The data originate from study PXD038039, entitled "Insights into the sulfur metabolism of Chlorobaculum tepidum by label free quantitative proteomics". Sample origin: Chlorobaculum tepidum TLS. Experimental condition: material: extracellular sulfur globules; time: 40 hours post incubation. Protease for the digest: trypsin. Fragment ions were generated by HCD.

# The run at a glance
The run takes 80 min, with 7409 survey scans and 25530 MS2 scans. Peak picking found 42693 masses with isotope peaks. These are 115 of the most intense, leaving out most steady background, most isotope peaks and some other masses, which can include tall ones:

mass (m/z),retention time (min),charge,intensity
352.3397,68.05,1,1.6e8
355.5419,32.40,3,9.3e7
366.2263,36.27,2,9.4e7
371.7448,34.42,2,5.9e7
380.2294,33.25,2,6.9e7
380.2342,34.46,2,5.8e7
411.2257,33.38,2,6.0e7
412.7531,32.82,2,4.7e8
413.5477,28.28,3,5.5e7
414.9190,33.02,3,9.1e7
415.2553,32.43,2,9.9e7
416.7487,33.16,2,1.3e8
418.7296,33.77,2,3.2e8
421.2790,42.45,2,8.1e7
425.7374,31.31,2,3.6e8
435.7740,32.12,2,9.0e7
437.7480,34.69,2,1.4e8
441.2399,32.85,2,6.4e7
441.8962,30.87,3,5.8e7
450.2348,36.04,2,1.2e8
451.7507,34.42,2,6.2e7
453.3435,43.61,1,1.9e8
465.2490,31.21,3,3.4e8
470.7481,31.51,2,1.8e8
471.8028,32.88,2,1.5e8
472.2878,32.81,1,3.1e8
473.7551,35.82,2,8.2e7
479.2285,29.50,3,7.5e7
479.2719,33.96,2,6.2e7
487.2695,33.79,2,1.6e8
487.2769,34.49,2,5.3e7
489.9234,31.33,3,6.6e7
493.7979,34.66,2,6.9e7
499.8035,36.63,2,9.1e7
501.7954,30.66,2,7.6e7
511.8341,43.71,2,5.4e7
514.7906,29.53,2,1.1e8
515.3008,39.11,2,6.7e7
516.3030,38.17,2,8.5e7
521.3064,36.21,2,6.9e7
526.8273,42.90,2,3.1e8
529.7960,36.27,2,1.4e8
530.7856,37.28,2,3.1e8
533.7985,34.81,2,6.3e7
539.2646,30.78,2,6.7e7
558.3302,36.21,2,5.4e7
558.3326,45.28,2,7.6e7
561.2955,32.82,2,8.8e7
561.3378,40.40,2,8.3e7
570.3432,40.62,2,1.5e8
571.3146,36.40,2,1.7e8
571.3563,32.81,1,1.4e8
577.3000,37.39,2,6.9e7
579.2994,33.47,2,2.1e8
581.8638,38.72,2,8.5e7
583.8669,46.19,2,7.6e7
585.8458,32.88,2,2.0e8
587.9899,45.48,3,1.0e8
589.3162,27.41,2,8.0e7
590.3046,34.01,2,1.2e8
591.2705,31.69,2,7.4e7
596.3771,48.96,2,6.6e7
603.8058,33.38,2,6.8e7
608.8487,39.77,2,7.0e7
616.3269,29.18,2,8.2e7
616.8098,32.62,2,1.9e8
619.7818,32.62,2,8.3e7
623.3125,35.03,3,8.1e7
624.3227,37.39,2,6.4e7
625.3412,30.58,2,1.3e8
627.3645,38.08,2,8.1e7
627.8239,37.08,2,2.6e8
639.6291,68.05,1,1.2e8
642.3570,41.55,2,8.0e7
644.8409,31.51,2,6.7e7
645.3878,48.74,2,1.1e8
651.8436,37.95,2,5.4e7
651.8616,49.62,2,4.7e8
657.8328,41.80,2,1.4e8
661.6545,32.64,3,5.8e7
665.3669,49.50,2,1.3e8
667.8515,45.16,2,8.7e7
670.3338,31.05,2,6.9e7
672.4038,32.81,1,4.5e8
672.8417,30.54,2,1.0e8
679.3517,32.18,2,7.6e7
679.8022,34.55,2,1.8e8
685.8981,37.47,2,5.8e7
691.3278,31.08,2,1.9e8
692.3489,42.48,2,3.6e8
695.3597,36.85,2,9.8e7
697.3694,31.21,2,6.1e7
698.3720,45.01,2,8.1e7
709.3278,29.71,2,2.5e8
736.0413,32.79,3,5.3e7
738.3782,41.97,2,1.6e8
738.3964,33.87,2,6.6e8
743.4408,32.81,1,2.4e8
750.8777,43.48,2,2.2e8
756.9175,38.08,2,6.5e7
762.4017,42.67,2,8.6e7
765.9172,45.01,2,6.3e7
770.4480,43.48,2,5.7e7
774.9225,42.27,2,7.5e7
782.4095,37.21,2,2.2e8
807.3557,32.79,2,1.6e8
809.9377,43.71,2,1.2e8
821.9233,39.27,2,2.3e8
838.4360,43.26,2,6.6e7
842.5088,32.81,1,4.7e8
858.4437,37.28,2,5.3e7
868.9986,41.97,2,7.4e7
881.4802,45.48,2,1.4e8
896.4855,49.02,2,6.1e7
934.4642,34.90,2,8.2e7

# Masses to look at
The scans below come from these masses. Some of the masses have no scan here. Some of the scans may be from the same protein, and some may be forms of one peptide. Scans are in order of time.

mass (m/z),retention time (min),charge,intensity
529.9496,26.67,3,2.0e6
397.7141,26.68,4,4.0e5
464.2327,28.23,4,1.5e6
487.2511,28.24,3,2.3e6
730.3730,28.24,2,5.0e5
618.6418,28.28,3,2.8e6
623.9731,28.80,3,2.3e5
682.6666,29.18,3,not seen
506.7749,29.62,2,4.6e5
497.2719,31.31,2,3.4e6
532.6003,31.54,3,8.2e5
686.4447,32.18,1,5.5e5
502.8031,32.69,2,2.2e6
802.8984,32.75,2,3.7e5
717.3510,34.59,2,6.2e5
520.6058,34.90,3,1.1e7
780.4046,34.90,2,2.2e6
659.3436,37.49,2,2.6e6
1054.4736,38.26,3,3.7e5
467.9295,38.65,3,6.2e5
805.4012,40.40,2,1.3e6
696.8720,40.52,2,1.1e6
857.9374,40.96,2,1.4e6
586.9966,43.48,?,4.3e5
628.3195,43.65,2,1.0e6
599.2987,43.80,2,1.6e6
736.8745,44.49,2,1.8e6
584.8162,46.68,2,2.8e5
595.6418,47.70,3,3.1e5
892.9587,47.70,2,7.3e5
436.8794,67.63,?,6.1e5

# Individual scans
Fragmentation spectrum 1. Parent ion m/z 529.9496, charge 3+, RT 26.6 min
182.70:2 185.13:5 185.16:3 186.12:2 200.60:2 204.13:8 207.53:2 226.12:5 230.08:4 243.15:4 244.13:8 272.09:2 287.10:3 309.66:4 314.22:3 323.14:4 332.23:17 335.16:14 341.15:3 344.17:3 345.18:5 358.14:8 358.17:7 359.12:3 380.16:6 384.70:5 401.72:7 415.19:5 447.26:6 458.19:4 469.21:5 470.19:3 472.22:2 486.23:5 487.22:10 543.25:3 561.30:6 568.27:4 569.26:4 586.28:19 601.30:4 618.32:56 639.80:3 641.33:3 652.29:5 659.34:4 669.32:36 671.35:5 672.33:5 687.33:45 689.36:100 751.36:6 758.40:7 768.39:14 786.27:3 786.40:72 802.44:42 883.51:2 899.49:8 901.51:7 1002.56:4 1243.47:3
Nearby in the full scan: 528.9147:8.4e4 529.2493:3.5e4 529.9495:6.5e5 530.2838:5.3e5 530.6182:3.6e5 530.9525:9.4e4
Proposed peptide: KNDEVTVIAGNDKGK [secure, 99%]
Marked peaks: 185.13 = int IA, 186.12 = y2-H2O, 204.13 = y2, 226.12 = b2-NH3, 230.08 = int ND, 243.15 = b2, 244.13 = int DK, 287.10 = int GND, 309.66 = y6 2+, 314.22 = y3-H2O, 332.23 = y3, 335.16 = b6-H2O 2+, 341.15 = b3-NH3, 344.17 = b6 2+, 345.18 = y7 2+, 358.14 = int AGND, 358.17 = b3, 359.12 = int NDE, 384.70 = b7-H2O 2+, 401.72 = y8 2+, 415.19 = int GNDK, 447.26 = y4, 458.19 = int NDEV, 469.21 = b4-H2O, 470.19 = b4-NH3, 487.22 = b4, 561.30 = y5, 568.27 = b5-H2O, 569.26 = b5-NH3, 586.28 = b5, 601.30 = y6-NH3, 618.32 = y6, 659.34 = a6, 669.32 = b6-H2O, 671.35 = y7-H2O, 672.33 = y7-NH3, 687.33 = b6, 689.36 = y7, 758.40 = a7, 768.39 = b7-H2O, 786.40 = b7, 802.44 = y8, 899.49 = b8, 901.51 = y9, 1002.56 = y10

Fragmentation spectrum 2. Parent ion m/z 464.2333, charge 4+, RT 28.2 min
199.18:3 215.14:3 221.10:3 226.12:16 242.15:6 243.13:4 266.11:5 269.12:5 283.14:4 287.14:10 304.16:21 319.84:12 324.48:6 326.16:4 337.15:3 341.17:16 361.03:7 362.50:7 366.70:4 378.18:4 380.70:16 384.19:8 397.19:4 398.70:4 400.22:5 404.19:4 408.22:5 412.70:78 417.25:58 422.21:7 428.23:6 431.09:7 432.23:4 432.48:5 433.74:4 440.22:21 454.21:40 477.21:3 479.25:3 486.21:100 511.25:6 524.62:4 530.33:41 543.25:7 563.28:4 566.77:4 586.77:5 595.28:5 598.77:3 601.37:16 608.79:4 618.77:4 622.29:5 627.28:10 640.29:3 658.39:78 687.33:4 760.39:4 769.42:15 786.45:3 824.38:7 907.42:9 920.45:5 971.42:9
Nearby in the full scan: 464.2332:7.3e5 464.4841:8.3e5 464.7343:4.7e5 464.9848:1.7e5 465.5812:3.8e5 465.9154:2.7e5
Proposed peptide: HM(ox)RPTQGM(ox)PQGAIIER [secure, 99%]
Marked peaks: 215.14 = int IE-CO, 221.10 = b3 2+, 226.12 = int PQ, 242.15 = int GAI, 243.13 = int IE, 283.14 = int PQG, 287.14 = y2-NH3, 304.16 = y2, 324.48 = b8 3+, 384.19 = b6 2+, 400.22 = y3-NH3, 404.19 = b7-NH3 2+, 412.70 = b7 2+, 417.25 = y3, 433.74 = y8-NH3 2+, 477.21 = b8-H2O 2+, 486.21 = b8 2+, 530.33 = y4, 598.77 = b10 2+, 601.37 = y5, 618.77 = b11-NH3 2+, 627.28 = b11 2+, 658.39 = y6, 760.39 = b7-CH4SO, 769.42 = y7-NH3, 786.45 = y7, 824.38 = b7, 907.42 = b8-CH4SO, 971.42 = b8

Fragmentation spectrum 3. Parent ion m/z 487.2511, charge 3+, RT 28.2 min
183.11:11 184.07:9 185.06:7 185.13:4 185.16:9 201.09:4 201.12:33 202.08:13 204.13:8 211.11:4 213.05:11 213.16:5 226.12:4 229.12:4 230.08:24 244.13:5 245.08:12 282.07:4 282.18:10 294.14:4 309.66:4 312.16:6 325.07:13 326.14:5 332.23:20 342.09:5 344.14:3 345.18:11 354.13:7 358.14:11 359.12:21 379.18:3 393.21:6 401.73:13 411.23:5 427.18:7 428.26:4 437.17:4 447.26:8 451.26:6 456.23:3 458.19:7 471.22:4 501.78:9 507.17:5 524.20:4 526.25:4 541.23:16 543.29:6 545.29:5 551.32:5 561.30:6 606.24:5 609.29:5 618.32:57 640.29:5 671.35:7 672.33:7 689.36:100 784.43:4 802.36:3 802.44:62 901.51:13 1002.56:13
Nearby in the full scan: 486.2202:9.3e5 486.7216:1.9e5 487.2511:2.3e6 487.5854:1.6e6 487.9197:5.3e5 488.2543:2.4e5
Against scan 1, this peptide measures about 128.10 Da lighter. Shared peaks include scan 1's y6, y6 2+, y7, y7 2+, y8, y8 2+, y9 and y10. Shifted by that mass: that scan's b3 to 230.08 (b2 here), b4 to 359.12 (b3 here), b5 to 458.19 (b4 here).
Proposed peptide: NDEVTVIAGNDKGK [secure, 99%]
Marked peaks: 183.11 = int VT-H2O, 185.13 = int IA, 185.16 = int VI-CO, 201.12 = int VT, 202.08 = a2, 204.13 = y2, 211.11 = int EV-H2O, 213.05 = b2-NH3, 213.16 = int VI, 229.12 = int EV, 230.08 = b2, 244.13 = int DK, 245.08 = int DE, 309.66 = y6 2+, 326.14 = int DEV-H2O, 332.23 = y3, 342.09 = b3-NH3, 344.14 = int DEV, 345.18 = y7 2+, 358.14 = int AGND, 359.12 = b3, 393.21 = y8-NH3 2+, 401.73 = y8 2+, 447.26 = y4, 451.26 = y9 2+, 458.19 = b4, 501.78 = y10 2+, 541.23 = b5-H2O, 543.29 = y5-H2O, 551.32 = y11 2+, 561.30 = y5, 618.32 = y6, 640.29 = b6-H2O, 671.35 = y7-H2O, 672.33 = y7-NH3, 689.36 = y7, 784.43 = y8-H2O, 802.44 = y8, 901.51 = y9, 1002.56 = y10

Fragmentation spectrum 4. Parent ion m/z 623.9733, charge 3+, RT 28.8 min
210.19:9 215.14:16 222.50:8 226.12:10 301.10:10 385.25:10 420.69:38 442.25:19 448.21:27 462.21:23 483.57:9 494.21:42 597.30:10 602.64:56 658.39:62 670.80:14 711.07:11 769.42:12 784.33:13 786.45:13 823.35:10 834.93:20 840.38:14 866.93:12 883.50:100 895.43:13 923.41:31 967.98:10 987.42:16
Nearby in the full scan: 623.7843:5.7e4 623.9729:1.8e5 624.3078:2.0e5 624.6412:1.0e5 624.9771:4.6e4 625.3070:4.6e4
Proposed peptide: HM(diox)RPTQGM(ox)PQGAIIER [uncertain, 40%]
Marked peaks: 226.12 = int PQ, 301.10 = b2, 420.69 = b7 2+, 442.25 = y8 2+, 494.21 = b8 2+, 602.64 = p-CH4SO 3+, 658.39 = y6, 670.80 = b12 2+, 769.42 = y7-NH3, 786.45 = y7, 823.35 = b7-NH3, 834.93 = y15-CH4SO 2+, 840.38 = b7, 866.93 = y15 2+, 883.50 = y8, 923.41 = b8-CH4SO, 987.42 = b8

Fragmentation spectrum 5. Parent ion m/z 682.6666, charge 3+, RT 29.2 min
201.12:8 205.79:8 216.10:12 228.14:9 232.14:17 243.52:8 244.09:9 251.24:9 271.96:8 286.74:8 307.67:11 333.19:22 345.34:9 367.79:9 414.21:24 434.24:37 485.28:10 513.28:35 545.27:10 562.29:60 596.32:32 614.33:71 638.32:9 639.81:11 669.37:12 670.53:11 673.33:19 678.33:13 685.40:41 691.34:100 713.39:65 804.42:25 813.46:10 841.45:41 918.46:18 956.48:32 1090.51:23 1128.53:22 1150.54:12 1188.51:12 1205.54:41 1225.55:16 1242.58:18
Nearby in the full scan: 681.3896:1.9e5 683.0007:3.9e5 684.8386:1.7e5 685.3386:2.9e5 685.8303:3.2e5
Proposed peptide: RQEVTVQDGDNLEQTTGR [secure, 99%]
Marked peaks: 201.12 = int VT, 216.10 = int QD-CO, 228.14 = int VQ, 232.14 = y2, 244.09 = int QD, 307.67 = b5 2+, 333.19 = y3, 414.21 = b3, 434.24 = y4, 485.28 = a4, 513.28 = b4, 545.27 = y5-NH3, 562.29 = y5, 596.32 = b5-H2O, 614.33 = b5, 673.33 = y6-H2O, 678.33 = b12 2+, 685.40 = a6, 691.34 = y6, 713.39 = b6, 804.42 = y7, 813.46 = a7, 841.45 = b7, 918.46 = y8, 956.48 = b8, 1090.51 = y10, 1128.53 = b10, 1188.51 = y11-NH3, 1205.54 = y11, 1225.55 = b11-NH3, 1242.58 = b11

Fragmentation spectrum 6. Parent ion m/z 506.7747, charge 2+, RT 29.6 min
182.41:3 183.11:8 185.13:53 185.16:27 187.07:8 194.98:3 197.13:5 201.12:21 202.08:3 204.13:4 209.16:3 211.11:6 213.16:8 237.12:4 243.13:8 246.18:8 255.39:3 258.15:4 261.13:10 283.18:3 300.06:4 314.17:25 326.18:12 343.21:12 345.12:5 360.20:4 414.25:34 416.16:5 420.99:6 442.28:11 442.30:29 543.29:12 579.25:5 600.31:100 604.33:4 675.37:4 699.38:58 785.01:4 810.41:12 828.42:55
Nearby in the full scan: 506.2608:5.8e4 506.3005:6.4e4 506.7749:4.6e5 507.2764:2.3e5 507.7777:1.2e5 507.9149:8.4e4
Proposed peptide: ALEVGEAPAR [secure, 99%]
Marked peaks: 185.13 = b2, 187.07 = int GE, 243.13 = int LE, 314.17 = b3, 326.18 = y3-NH3, 343.21 = y3, 414.25 = y4, 543.29 = y5, 600.31 = y6, 699.38 = y7, 810.41 = y8-H2O, 828.42 = y8

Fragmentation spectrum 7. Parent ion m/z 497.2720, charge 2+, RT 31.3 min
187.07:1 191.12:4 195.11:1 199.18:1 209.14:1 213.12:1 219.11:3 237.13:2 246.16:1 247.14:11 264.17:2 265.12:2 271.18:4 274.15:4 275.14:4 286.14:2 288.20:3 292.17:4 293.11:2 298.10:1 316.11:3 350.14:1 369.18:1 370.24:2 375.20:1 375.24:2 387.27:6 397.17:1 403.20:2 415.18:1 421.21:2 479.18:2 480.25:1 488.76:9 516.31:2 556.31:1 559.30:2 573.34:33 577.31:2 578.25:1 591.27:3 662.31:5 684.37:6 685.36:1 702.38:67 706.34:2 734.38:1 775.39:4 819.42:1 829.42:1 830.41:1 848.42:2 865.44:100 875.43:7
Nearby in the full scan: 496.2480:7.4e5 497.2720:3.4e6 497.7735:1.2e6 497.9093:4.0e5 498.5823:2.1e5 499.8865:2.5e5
Proposed peptide: no peptide assigned

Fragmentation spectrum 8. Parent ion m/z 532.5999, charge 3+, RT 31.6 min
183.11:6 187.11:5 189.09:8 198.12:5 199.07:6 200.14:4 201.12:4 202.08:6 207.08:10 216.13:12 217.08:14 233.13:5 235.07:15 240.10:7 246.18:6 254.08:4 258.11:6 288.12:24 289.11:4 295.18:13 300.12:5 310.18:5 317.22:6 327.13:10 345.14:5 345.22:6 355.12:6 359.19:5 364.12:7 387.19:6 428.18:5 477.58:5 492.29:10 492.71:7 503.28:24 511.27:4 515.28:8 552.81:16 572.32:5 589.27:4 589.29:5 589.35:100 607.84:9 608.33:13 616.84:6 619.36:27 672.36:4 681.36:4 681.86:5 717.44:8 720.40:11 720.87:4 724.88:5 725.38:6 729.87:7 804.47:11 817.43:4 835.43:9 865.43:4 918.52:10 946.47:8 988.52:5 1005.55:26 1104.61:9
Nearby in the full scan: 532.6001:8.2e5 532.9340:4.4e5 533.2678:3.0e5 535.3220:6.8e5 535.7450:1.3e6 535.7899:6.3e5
Proposed peptide: M(ox)SEQVSNSKPFGLR [secure, 99%]
Marked peaks: 187.11 = int VS, 189.09 = int SE-CO, 198.12 = int SK-H2O, 199.07 = int SE-H2O, 202.08 = int SN, 207.08 = a2, 216.13 = int SK, 217.08 = int SE, 235.07 = b2, 240.10 = int EQ-H2O, 258.11 = int EQ, 289.11 = int SNS, 295.18 = y5 2+, 300.12 = b3-CH4SO, 345.22 = y3, 364.12 = b3, 428.18 = b4-CH4SO, 492.29 = y4, 503.28 = y9 2+, 511.27 = p-CH4SO 3+, 552.81 = y10 2+, 572.32 = y5-NH3, 589.35 = y5, 607.84 = y11-H2O 2+, 608.33 = y11-NH3 2+, 616.84 = y11 2+, 672.36 = y12-H2O 2+, 681.36 = y12 2+, 681.86 = y12 2+ isotope, 717.44 = y6, 724.88 = y13 2+, 725.38 = y13 2+ isotope, 804.47 = y7, 918.52 = y8, 988.52 = y9-NH3, 1005.55 = y9, 1104.61 = y10
Apparently also in the isolation window: GATDTPAYLR (2+), giving 345.14 = b4, 619.36 = y5, 720.40 = y6, 835.43 = y7

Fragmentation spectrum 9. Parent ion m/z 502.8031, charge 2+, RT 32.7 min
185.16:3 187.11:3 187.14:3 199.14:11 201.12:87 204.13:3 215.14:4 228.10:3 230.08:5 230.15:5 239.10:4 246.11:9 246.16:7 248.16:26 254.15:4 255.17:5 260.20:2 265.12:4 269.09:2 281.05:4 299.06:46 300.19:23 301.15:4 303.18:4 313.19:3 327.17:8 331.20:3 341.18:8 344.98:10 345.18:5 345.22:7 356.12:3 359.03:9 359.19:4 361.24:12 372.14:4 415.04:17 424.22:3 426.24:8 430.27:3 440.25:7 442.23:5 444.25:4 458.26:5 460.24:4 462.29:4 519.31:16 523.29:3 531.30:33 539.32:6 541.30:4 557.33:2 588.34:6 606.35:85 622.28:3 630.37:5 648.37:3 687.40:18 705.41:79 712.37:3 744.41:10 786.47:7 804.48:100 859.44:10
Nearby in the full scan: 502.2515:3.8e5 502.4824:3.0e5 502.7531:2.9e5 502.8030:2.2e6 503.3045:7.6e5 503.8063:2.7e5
Proposed peptide: SIVVSGTITK [secure, 99%]
Marked peaks: 187.11 = int VS, 187.14 = int TI-CO, 199.14 = int VV, 201.12 = b2, 215.14 = int TI, 228.10 = int SGT-H2O, 230.15 = y2-H2O, 246.11 = int SGT, 248.16 = y2, 300.19 = b3, 345.18 = int VSGT, 359.19 = int SGTI, 361.24 = y3, 462.29 = y4, 519.31 = y5, 588.34 = y6-H2O, 606.35 = y6, 705.41 = y7, 786.47 = y8-H2O, 804.48 = y8

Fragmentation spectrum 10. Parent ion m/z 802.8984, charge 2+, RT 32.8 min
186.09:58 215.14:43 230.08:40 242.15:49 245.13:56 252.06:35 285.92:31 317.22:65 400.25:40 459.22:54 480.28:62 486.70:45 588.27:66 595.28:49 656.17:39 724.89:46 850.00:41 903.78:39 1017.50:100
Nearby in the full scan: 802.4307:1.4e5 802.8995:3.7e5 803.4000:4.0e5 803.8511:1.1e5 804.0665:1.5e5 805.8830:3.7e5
Proposed peptide: no peptide assigned

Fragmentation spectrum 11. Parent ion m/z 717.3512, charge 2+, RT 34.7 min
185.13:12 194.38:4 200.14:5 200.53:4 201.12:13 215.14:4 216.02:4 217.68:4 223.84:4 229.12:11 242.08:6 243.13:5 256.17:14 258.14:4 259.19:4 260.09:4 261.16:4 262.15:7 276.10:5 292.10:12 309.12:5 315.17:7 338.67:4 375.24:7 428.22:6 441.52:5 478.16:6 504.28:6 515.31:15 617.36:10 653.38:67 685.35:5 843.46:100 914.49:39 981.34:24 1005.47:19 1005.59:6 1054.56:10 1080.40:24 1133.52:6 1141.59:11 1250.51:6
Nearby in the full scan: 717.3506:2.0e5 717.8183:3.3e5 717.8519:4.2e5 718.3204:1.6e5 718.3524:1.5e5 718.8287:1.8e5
Proposed peptide: IDSGM(ox)APEIEISR [secure, 99%]
Marked peaks: 201.12 = a2, 229.12 = b2, 242.08 = int DSG-H2O, 260.09 = int DSG, 262.15 = y2, 276.10 = int GM(ox)A, 292.10 = int SGM(ox), 375.24 = y3, 504.28 = y4, 617.36 = y5, 685.35 = p-CH4SO 2+, 843.46 = y7, 914.49 = y8, 1054.56 = y10-CH4SO, 1141.59 = y11-CH4SO

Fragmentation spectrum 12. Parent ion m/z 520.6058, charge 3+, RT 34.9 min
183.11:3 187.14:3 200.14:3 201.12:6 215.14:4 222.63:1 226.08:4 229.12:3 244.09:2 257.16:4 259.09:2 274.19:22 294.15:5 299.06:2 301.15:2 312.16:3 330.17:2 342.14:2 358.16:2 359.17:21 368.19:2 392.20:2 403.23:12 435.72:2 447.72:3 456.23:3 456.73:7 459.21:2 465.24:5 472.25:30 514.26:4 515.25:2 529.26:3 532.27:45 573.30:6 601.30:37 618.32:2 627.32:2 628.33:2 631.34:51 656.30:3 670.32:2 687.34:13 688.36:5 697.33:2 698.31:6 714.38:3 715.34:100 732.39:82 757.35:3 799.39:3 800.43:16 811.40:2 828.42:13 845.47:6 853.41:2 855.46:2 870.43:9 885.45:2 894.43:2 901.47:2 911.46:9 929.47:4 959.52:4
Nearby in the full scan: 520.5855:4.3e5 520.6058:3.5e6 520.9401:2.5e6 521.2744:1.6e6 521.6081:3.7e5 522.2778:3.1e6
Proposed peptide: RSDIENITVEEVR [secure, 99%]
Marked peaks: 183.11 = int TV-H2O, 187.14 = int IT-CO, 201.12 = int TV, 215.14 = int IT, 226.08 = int EN-H2O, 229.12 = int DI, 244.09 = int EN, 257.16 = y2-NH3, 259.09 = int EE, 274.19 = y2, 301.15 = b5 2+, 312.16 = int TVE-H2O, 330.17 = int TVE, 342.14 = b3-NH3, 358.16 = int DIE, 359.17 = b3, 403.23 = y3, 456.23 = b8-H2O 2+, 456.73 = b8-NH3 2+, 459.21 = int TVEE, 465.24 = b8 2+, 472.25 = b4, 514.26 = y4-H2O, 515.25 = y4-NH3, 532.27 = y4, 573.30 = a5, 601.30 = b5, 631.34 = y5, 687.34 = a6, 697.33 = b6-H2O, 698.31 = b6-NH3, 714.38 = y6-H2O, 715.34 = b6, 732.39 = y6, 800.43 = a7, 811.40 = b7-NH3, 828.42 = b7, 845.47 = y7, 901.47 = a8, 911.46 = b8-H2O, 929.47 = b8, 959.52 = y8

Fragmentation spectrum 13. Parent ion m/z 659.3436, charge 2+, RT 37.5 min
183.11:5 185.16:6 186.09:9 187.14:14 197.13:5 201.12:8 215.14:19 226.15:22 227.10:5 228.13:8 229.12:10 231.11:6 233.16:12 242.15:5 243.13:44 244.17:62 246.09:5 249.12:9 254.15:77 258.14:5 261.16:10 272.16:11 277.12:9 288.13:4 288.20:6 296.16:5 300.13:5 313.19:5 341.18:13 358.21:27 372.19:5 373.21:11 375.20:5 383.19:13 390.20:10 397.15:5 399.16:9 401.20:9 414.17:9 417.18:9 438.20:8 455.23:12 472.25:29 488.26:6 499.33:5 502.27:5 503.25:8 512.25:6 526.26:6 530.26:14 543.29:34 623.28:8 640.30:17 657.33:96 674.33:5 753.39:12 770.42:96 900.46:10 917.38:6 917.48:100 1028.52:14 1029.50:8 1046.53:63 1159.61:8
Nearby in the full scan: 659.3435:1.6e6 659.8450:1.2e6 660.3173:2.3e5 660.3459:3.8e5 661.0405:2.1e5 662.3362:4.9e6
Proposed peptide: GTIEFLNANNPK [secure, 99%]
Marked peaks: 186.09 = int NA, 187.14 = int TI-CO, 197.13 = int TI-H2O, 215.14 = int TI, 226.15 = y2-H2O, 228.13 = int LN, 233.16 = int FL-CO, 243.13 = int IE, 244.17 = y2, 249.12 = int EF-CO, 254.15 = b3-H2O, 261.16 = int FL, 272.16 = b3, 277.12 = int EF, 300.13 = int NAN, 341.18 = y3-NH3, 358.21 = y3, 372.19 = int IEF-H2O, 373.21 = a4, 375.20 = int FLN, 383.19 = b4-H2O, 390.20 = int IEF, 401.20 = b4, 414.17 = int NANN, 455.23 = y4-NH3, 472.25 = y4, 526.26 = y5-NH3, 530.26 = b5-H2O, 543.29 = y5, 640.30 = y6-NH3, 657.33 = y6, 753.39 = y7-NH3, 770.42 = y7, 900.46 = y8-NH3, 917.48 = y8, 1028.52 = y9-H2O, 1029.50 = y9-NH3, 1046.53 = y9, 1159.61 = y10

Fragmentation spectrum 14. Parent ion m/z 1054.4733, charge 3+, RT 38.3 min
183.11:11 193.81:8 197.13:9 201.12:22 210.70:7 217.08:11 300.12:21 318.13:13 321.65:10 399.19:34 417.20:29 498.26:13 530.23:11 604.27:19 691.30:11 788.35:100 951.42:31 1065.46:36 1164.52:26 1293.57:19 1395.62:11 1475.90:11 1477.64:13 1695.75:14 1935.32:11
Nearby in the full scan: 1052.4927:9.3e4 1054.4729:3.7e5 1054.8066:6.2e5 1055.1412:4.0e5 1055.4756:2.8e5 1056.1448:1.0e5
Proposed peptide: VTDTVPVAGM(ox)ENTAFAM(ox)TEVNYPSGENER [probable, 90%]
Marked peaks: 183.11 = b2-H2O, 197.13 = int VP, 201.12 = b2, 217.08 = int TD, 300.12 = int TDT-H2O, 318.13 = int TDT, 399.19 = b4-H2O, 417.20 = b4, 498.26 = b5-H2O, 604.27 = y5, 691.30 = y6, 788.35 = y7, 951.42 = y8, 1065.46 = y9, 1164.52 = y10, 1293.57 = y11, 1695.75 = y15-CH4SO

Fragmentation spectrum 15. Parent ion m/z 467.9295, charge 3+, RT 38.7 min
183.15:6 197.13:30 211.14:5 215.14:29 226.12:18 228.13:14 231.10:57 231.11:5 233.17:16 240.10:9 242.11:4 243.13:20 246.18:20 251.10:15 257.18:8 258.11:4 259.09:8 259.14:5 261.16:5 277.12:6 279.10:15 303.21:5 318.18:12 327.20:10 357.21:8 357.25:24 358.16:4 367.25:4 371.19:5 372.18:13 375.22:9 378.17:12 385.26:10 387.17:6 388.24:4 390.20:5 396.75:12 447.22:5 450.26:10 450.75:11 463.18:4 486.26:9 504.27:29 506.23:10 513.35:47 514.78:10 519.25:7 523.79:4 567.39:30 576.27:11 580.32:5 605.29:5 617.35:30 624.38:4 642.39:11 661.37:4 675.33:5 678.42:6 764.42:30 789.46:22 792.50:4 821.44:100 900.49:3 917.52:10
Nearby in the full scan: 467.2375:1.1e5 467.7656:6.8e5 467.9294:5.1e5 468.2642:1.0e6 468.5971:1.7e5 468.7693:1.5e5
Proposed peptide: EILEQFEPIRK [secure, 99%]
Marked peaks: 215.14 = a2, 243.13 = b2, 257.18 = y4 2+, 303.21 = y2, 367.25 = int PIR, 371.19 = int LEQ, 450.26 = y7-H2O 2+, 450.75 = y7-NH3 2+, 513.35 = y4, 514.78 = y8-H2O 2+, 523.79 = y8 2+, 580.32 = y9 2+, 624.38 = y5-H2O, 642.39 = y5, 789.46 = y6, 900.49 = y7-NH3, 917.52 = y7

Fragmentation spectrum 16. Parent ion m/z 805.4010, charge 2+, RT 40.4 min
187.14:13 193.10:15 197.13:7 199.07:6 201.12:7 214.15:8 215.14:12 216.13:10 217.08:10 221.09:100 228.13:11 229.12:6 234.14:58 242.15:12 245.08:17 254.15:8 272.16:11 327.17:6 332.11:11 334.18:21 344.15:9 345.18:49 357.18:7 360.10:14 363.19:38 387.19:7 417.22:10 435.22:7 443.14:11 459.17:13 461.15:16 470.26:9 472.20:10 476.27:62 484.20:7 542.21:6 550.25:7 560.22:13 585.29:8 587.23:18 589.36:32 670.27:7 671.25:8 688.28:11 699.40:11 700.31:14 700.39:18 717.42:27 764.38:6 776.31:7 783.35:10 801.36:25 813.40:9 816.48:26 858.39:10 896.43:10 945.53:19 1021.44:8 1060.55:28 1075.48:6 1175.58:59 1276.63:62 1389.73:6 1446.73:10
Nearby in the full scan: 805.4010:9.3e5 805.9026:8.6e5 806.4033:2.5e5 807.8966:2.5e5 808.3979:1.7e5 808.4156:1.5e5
Proposed peptide: YGLTDDEVQIIESK [secure, 99%]
Marked peaks: 187.14 = int LT-CO, 193.10 = a2, 197.13 = int LT-H2O, 199.07 = int TD-H2O, 201.12 = int EV-CO, 214.15 = int QI-CO, 215.14 = int LT, 216.13 = y2-H2O, 217.08 = int TD, 221.09 = b2, 228.13 = int VQ, 229.12 = int EV, 234.14 = y2, 242.15 = int QI, 245.08 = int DE, 254.15 = int GLT-H2O, 272.16 = int GLT, 332.11 = int TDD, 334.18 = b3, 344.15 = int DEV, 345.18 = y3-H2O, 357.18 = int EVQ, 360.10 = int DDE, 363.19 = y3, 387.19 = int GLTD, 417.22 = b4-H2O, 435.22 = b4, 459.17 = int DDEV, 461.15 = int TDDE, 470.26 = int EVQI, 472.20 = int DEVQ, 476.27 = y4, 550.25 = b5, 589.36 = y5, 699.40 = y6-H2O, 700.39 = y6-NH3, 717.42 = y6, 776.31 = b7-H2O, 816.48 = y7, 945.53 = y8, 1021.44 = b9, 1060.55 = y9, 1175.58 = y10, 1276.63 = y11, 1446.73 = y13

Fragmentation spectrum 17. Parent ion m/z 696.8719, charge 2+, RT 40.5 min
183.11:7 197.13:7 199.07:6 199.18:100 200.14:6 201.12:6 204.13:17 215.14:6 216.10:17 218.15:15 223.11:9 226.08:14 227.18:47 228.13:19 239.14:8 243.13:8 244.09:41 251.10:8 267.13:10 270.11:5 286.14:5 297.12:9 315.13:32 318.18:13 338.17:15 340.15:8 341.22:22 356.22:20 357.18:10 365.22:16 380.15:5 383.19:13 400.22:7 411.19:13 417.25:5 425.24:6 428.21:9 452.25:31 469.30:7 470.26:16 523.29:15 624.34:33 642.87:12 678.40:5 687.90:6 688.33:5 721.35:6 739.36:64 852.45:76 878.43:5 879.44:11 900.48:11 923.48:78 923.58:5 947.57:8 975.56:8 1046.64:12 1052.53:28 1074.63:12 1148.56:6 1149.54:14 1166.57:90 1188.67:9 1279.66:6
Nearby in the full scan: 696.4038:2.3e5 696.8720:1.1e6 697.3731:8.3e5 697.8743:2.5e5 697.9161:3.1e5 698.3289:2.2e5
Proposed peptide: LLNEALDTASFAK [secure, 99%]
Marked peaks: 199.18 = a2, 200.14 = y2-H2O, 201.12 = y2-NH3, 216.10 = int NE-CO, 218.15 = y2, 226.08 = int NE-H2O, 227.18 = b2, 228.13 = int LN, 244.09 = int NE, 297.12 = int NEA-H2O, 315.13 = int NEA, 341.22 = b3, 357.18 = int LNE, 365.22 = y3, 428.21 = int LNEA, 452.25 = y4, 470.26 = b4, 523.29 = y5, 624.34 = y6, 721.35 = y7-H2O, 739.36 = y7, 852.45 = y8, 923.48 = y9, 1052.53 = y10, 1148.56 = y11-H2O, 1149.54 = y11-NH3, 1166.57 = y11, 1279.66 = y12

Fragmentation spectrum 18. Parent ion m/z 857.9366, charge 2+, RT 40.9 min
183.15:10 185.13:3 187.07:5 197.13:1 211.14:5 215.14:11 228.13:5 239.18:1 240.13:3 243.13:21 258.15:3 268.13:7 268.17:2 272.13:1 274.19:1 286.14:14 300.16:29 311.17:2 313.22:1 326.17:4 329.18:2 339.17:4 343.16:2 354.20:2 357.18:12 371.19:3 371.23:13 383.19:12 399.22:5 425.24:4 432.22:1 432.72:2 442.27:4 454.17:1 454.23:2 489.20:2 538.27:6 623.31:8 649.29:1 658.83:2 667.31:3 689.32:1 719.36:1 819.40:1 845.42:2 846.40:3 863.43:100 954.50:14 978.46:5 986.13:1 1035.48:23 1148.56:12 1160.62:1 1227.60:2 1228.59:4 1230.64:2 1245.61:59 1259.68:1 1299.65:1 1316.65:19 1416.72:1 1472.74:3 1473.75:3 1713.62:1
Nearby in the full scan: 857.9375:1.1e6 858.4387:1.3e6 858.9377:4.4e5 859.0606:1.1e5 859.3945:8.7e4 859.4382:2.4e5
Proposed peptide: IEGVAPLGDPVEM(diox)TVR [probable, 85%]
Marked peaks: 183.15 = int PL-CO, 187.07 = int EG, 197.13 = int PV, 211.14 = int PL, 215.14 = a2, 228.13 = int GVA, 243.13 = b2, 268.13 = int EGV-H2O, 268.17 = int VAP, 274.19 = y2, 286.14 = int EGV, 300.16 = b3, 326.17 = int PVE, 357.18 = int EGVA, 371.23 = a4, 383.19 = int PLGD, 399.22 = b4, 489.20 = int PVEM(diox), 538.27 = y4, 623.31 = y11 2+, 658.83 = y12 2+, 667.31 = y5, 689.32 = int PVEM(diox)TV, 845.42 = y7-H2O, 846.40 = y7-NH3, 863.43 = y7, 978.46 = y8, 1035.48 = y9, 1148.56 = y10, 1227.60 = y11-H2O, 1228.59 = y11-NH3, 1245.61 = y11, 1316.65 = y12, 1472.74 = y14, 1473.75 = y14 isotope

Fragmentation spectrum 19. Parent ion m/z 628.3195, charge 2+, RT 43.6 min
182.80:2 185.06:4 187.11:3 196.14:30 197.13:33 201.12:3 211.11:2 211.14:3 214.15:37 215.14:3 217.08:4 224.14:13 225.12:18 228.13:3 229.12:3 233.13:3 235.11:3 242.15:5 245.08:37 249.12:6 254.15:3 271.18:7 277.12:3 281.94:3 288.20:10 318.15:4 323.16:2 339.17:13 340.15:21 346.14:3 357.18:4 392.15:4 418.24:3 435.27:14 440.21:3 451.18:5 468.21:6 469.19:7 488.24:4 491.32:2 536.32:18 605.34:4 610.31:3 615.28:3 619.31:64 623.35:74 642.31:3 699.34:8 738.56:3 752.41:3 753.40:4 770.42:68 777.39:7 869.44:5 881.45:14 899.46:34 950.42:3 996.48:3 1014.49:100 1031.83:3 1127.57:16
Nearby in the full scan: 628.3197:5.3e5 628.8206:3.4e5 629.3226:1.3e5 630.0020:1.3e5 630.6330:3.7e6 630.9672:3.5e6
Proposed peptide: QLDEFSTFIR [secure, 99%]
Marked peaks: 201.12 = int LD-CO, 214.15 = a2, 217.08 = int DE-CO, 224.14 = b2-H2O, 225.12 = b2-NH3, 229.12 = int LD, 235.11 = int FS, 242.15 = b2, 245.08 = int DE, 249.12 = int TF, 271.18 = y2-NH3, 277.12 = int EF, 288.20 = y2, 339.17 = b3-H2O, 340.15 = b3-NH3, 357.18 = b3, 392.15 = int DEF, 418.24 = y3-NH3, 435.27 = y3, 468.21 = b4-H2O, 469.19 = b4-NH3, 536.32 = y4, 605.34 = y5-H2O, 615.28 = b5-H2O, 619.31 = p-H2O 2+, 623.35 = y5, 752.41 = y6-H2O, 753.40 = y6-NH3, 770.42 = y6, 881.45 = y7-H2O, 899.46 = y7, 950.42 = b8-H2O, 996.48 = y8-H2O, 1014.49 = y8, 1127.57 = y9

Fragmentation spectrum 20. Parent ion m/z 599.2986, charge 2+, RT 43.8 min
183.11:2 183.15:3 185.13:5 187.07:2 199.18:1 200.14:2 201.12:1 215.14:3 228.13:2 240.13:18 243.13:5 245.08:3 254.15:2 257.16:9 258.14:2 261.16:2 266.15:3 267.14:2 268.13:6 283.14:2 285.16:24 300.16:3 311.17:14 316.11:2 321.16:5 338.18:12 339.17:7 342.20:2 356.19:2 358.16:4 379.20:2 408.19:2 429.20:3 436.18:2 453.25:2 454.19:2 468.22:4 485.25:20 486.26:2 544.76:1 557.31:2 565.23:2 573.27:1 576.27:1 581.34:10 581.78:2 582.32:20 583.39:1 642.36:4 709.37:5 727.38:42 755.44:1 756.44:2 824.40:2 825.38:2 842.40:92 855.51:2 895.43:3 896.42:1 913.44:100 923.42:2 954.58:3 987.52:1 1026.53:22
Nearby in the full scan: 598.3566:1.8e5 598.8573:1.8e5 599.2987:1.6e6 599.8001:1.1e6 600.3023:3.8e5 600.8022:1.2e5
Proposed peptide: GNLADELFYR [secure, 99%]
Marked peaks: 185.13 = int LA, 187.07 = int AD, 200.14 = int NL-CO, 215.14 = int EL-CO, 228.13 = int NL, 243.13 = int EL, 245.08 = int DE, 257.16 = a3, 267.14 = b3-H2O, 268.13 = b3-NH3, 285.16 = b3, 300.16 = int LAD, 316.11 = int ADE, 321.16 = y2-NH3, 338.18 = y2, 339.17 = b4-NH3, 356.19 = b4, 358.16 = int DEL, 429.20 = int LADE, 454.19 = b5-NH3, 468.22 = y3-NH3, 485.25 = y3, 709.37 = y5-H2O, 727.38 = y5, 824.40 = y6-H2O, 825.38 = y6-NH3, 842.40 = y6, 895.43 = y7-H2O, 896.42 = y7-NH3, 913.44 = y7, 1026.53 = y8

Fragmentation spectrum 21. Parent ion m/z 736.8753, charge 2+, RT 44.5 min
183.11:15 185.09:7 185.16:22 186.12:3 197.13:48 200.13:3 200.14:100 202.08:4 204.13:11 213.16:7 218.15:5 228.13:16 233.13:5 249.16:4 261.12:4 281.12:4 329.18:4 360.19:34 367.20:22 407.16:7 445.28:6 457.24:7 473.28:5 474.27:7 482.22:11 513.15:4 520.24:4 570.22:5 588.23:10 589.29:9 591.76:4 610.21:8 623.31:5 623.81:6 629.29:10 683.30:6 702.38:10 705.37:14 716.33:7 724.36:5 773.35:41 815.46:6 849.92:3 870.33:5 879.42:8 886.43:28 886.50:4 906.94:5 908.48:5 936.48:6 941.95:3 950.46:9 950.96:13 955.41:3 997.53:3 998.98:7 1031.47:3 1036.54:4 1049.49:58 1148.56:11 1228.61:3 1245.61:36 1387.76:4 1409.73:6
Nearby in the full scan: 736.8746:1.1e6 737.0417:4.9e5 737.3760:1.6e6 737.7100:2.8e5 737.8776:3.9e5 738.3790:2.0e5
Proposed peptide: NIPVYLGSFDYGK [secure, 99%]
Marked peaks: 186.12 = y2-H2O, 197.13 = int PV, 200.14 = a2, 204.13 = y2, 228.13 = b2, 360.19 = int PVY, 367.20 = y3, 407.16 = int GSFD, 473.28 = int IPVY, 482.22 = y4, 623.31 = y11 2+, 623.81 = y11 2+ isotope, 629.29 = y5, 716.33 = y6, 773.35 = y7, 886.43 = y8, 1031.47 = y9-H2O, 1049.49 = y9, 1148.56 = y10, 1245.61 = y11

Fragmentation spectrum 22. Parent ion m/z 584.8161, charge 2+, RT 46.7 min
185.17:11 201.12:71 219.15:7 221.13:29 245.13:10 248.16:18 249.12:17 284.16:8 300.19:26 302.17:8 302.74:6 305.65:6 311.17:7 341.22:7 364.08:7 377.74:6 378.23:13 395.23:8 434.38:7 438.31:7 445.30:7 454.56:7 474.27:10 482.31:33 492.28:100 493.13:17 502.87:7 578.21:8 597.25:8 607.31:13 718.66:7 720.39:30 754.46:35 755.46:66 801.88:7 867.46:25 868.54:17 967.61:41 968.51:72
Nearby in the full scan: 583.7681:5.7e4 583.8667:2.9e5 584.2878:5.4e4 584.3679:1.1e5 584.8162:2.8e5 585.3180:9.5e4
Proposed peptide: TVTFLDPFTK [secure, 99%]
Marked peaks: 201.12 = b2, 221.13 = int TF-CO, 245.13 = int PF, 248.16 = y2, 249.12 = int TF, 284.16 = b3-H2O, 302.17 = b3, 395.23 = y3, 474.27 = y4-H2O, 492.28 = y4, 607.31 = y5, 720.39 = y6, 867.46 = y7, 968.51 = y8

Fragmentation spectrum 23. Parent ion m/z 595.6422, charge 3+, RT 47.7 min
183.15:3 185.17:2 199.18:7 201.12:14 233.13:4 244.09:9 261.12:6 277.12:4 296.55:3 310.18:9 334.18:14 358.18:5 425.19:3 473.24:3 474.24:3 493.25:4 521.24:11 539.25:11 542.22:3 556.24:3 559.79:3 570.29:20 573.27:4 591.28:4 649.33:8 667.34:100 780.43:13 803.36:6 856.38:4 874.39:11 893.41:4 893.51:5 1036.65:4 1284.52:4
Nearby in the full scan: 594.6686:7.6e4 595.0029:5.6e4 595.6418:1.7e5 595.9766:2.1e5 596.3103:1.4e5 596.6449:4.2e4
Proposed peptide: SLDQFETAILPPYYK [secure, 99%]
Marked peaks: 201.12 = b2, 233.13 = int PY-CO, 244.09 = int DQ, 261.12 = int PY, 277.12 = int FE, 310.18 = y2, 334.18 = y5 2+, 358.18 = int PPY, 473.24 = y3, 521.24 = int PPYY, 570.29 = y4, 573.27 = b5-H2O, 591.28 = b5, 667.34 = y5, 780.43 = y6, 803.36 = b7-H2O, 874.39 = b8-H2O, 893.51 = y7

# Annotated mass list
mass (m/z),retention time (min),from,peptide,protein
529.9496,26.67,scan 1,KNDEVTVIAGNDKGK,rplX
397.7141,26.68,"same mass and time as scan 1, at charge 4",KNDEVTVIAGNDKGK,rplX
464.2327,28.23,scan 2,HM(ox)RPTQGM(ox)PQGAIIER,rplX
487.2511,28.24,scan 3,NDEVTVIAGNDKGK,rplX
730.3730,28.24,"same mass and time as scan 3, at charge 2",NDEVTVIAGNDKGK,rplX
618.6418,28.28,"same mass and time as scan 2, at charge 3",HM(ox)RPTQGM(ox)PQGAIIER,rplX
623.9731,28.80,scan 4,HM(diox)RPTQGM(ox)PQGAIIER (only a guess),"rplX, if the peptide is right"
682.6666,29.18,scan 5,RQEVTVQDGDNLEQTTGR,res
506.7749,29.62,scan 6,ALEVGEAPAR,res
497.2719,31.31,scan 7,no label,-
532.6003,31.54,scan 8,M(ox)SEQVSNSKPFGLR,site-specific DNA-methyltransferase (adenine-specific) (Q8KD94)
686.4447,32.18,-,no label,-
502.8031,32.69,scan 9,SIVVSGTITK,DUF4410 domain-containing protein (Q8KCX4)
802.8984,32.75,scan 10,no label,-
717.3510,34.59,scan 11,IDSGM(ox)APEIEISR,treS
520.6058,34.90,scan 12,RSDIENITVEEVR,feoA-1
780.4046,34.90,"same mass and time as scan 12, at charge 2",RSDIENITVEEVR,feoA-1
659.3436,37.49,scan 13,GTIEFLNANNPK,treS
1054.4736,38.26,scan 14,VTDTVPVAGM(ox)ENTAFAM(ox)TEVNYPSGENER,treS
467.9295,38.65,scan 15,EILEQFEPIRK,treS
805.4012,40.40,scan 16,YGLTDDEVQIIESK,site-specific DNA-methyltransferase (adenine-specific) (Q8KD94)
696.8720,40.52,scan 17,LLNEALDTASFAK,dnaQ
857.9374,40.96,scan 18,IEGVAPLGDPVEM(diox)TVR,feoA-1
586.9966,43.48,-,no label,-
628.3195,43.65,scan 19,QLDEFSTFIR,site-specific DNA-methyltransferase (adenine-specific) (Q8KD94)
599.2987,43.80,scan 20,GNLADELFYR,treS
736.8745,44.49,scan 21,NIPVYLGSFDYGK,treS
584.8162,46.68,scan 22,TVTFLDPFTK,site-specific DNA-methyltransferase (adenine-specific) (Q8KD94)
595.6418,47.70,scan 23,SLDQFETAILPPYYK,treS
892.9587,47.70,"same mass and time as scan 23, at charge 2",SLDQFETAILPPYYK,treS
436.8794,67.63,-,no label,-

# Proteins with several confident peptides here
- Scans 1, 2 and 3: 3 peptides of Large ribosomal subunit protein uL24 (rplX, Q8KAI3). These scans cover residues 14-28 and 53-68 of its 80 residues. Scan 4 may belong here too.
- Scans 5 and 6: 2 peptides of Type III restriction system endonuclease (res, Q8KDY3). These scans cover residues 320-337 and 968-977 of its 991 residues.
- Scans 8, 16, 19 and 22: 4 peptides of site-specific DNA-methyltransferase (adenine-specific) (CT1160, Q8KD94). These scans cover residues 60-69, 319-328, 347-360 and 500-513 of its 524 residues.
- Scans 11, 13, 14, 15, 20, 21 and 23: 7 peptides of Maltokinase (treS, Q8KAR7). These scans cover residues 471-482, 582-596, 613-641, 654-663, 757-769, 779-791 and 941-951 of its 1108 residues.
- Scans 12 and 18: 2 peptides of Ferrous iron transport protein A (feoA-1, Q8KBP2). These scans cover residues 40-55 and 63-75 of its 75 residues.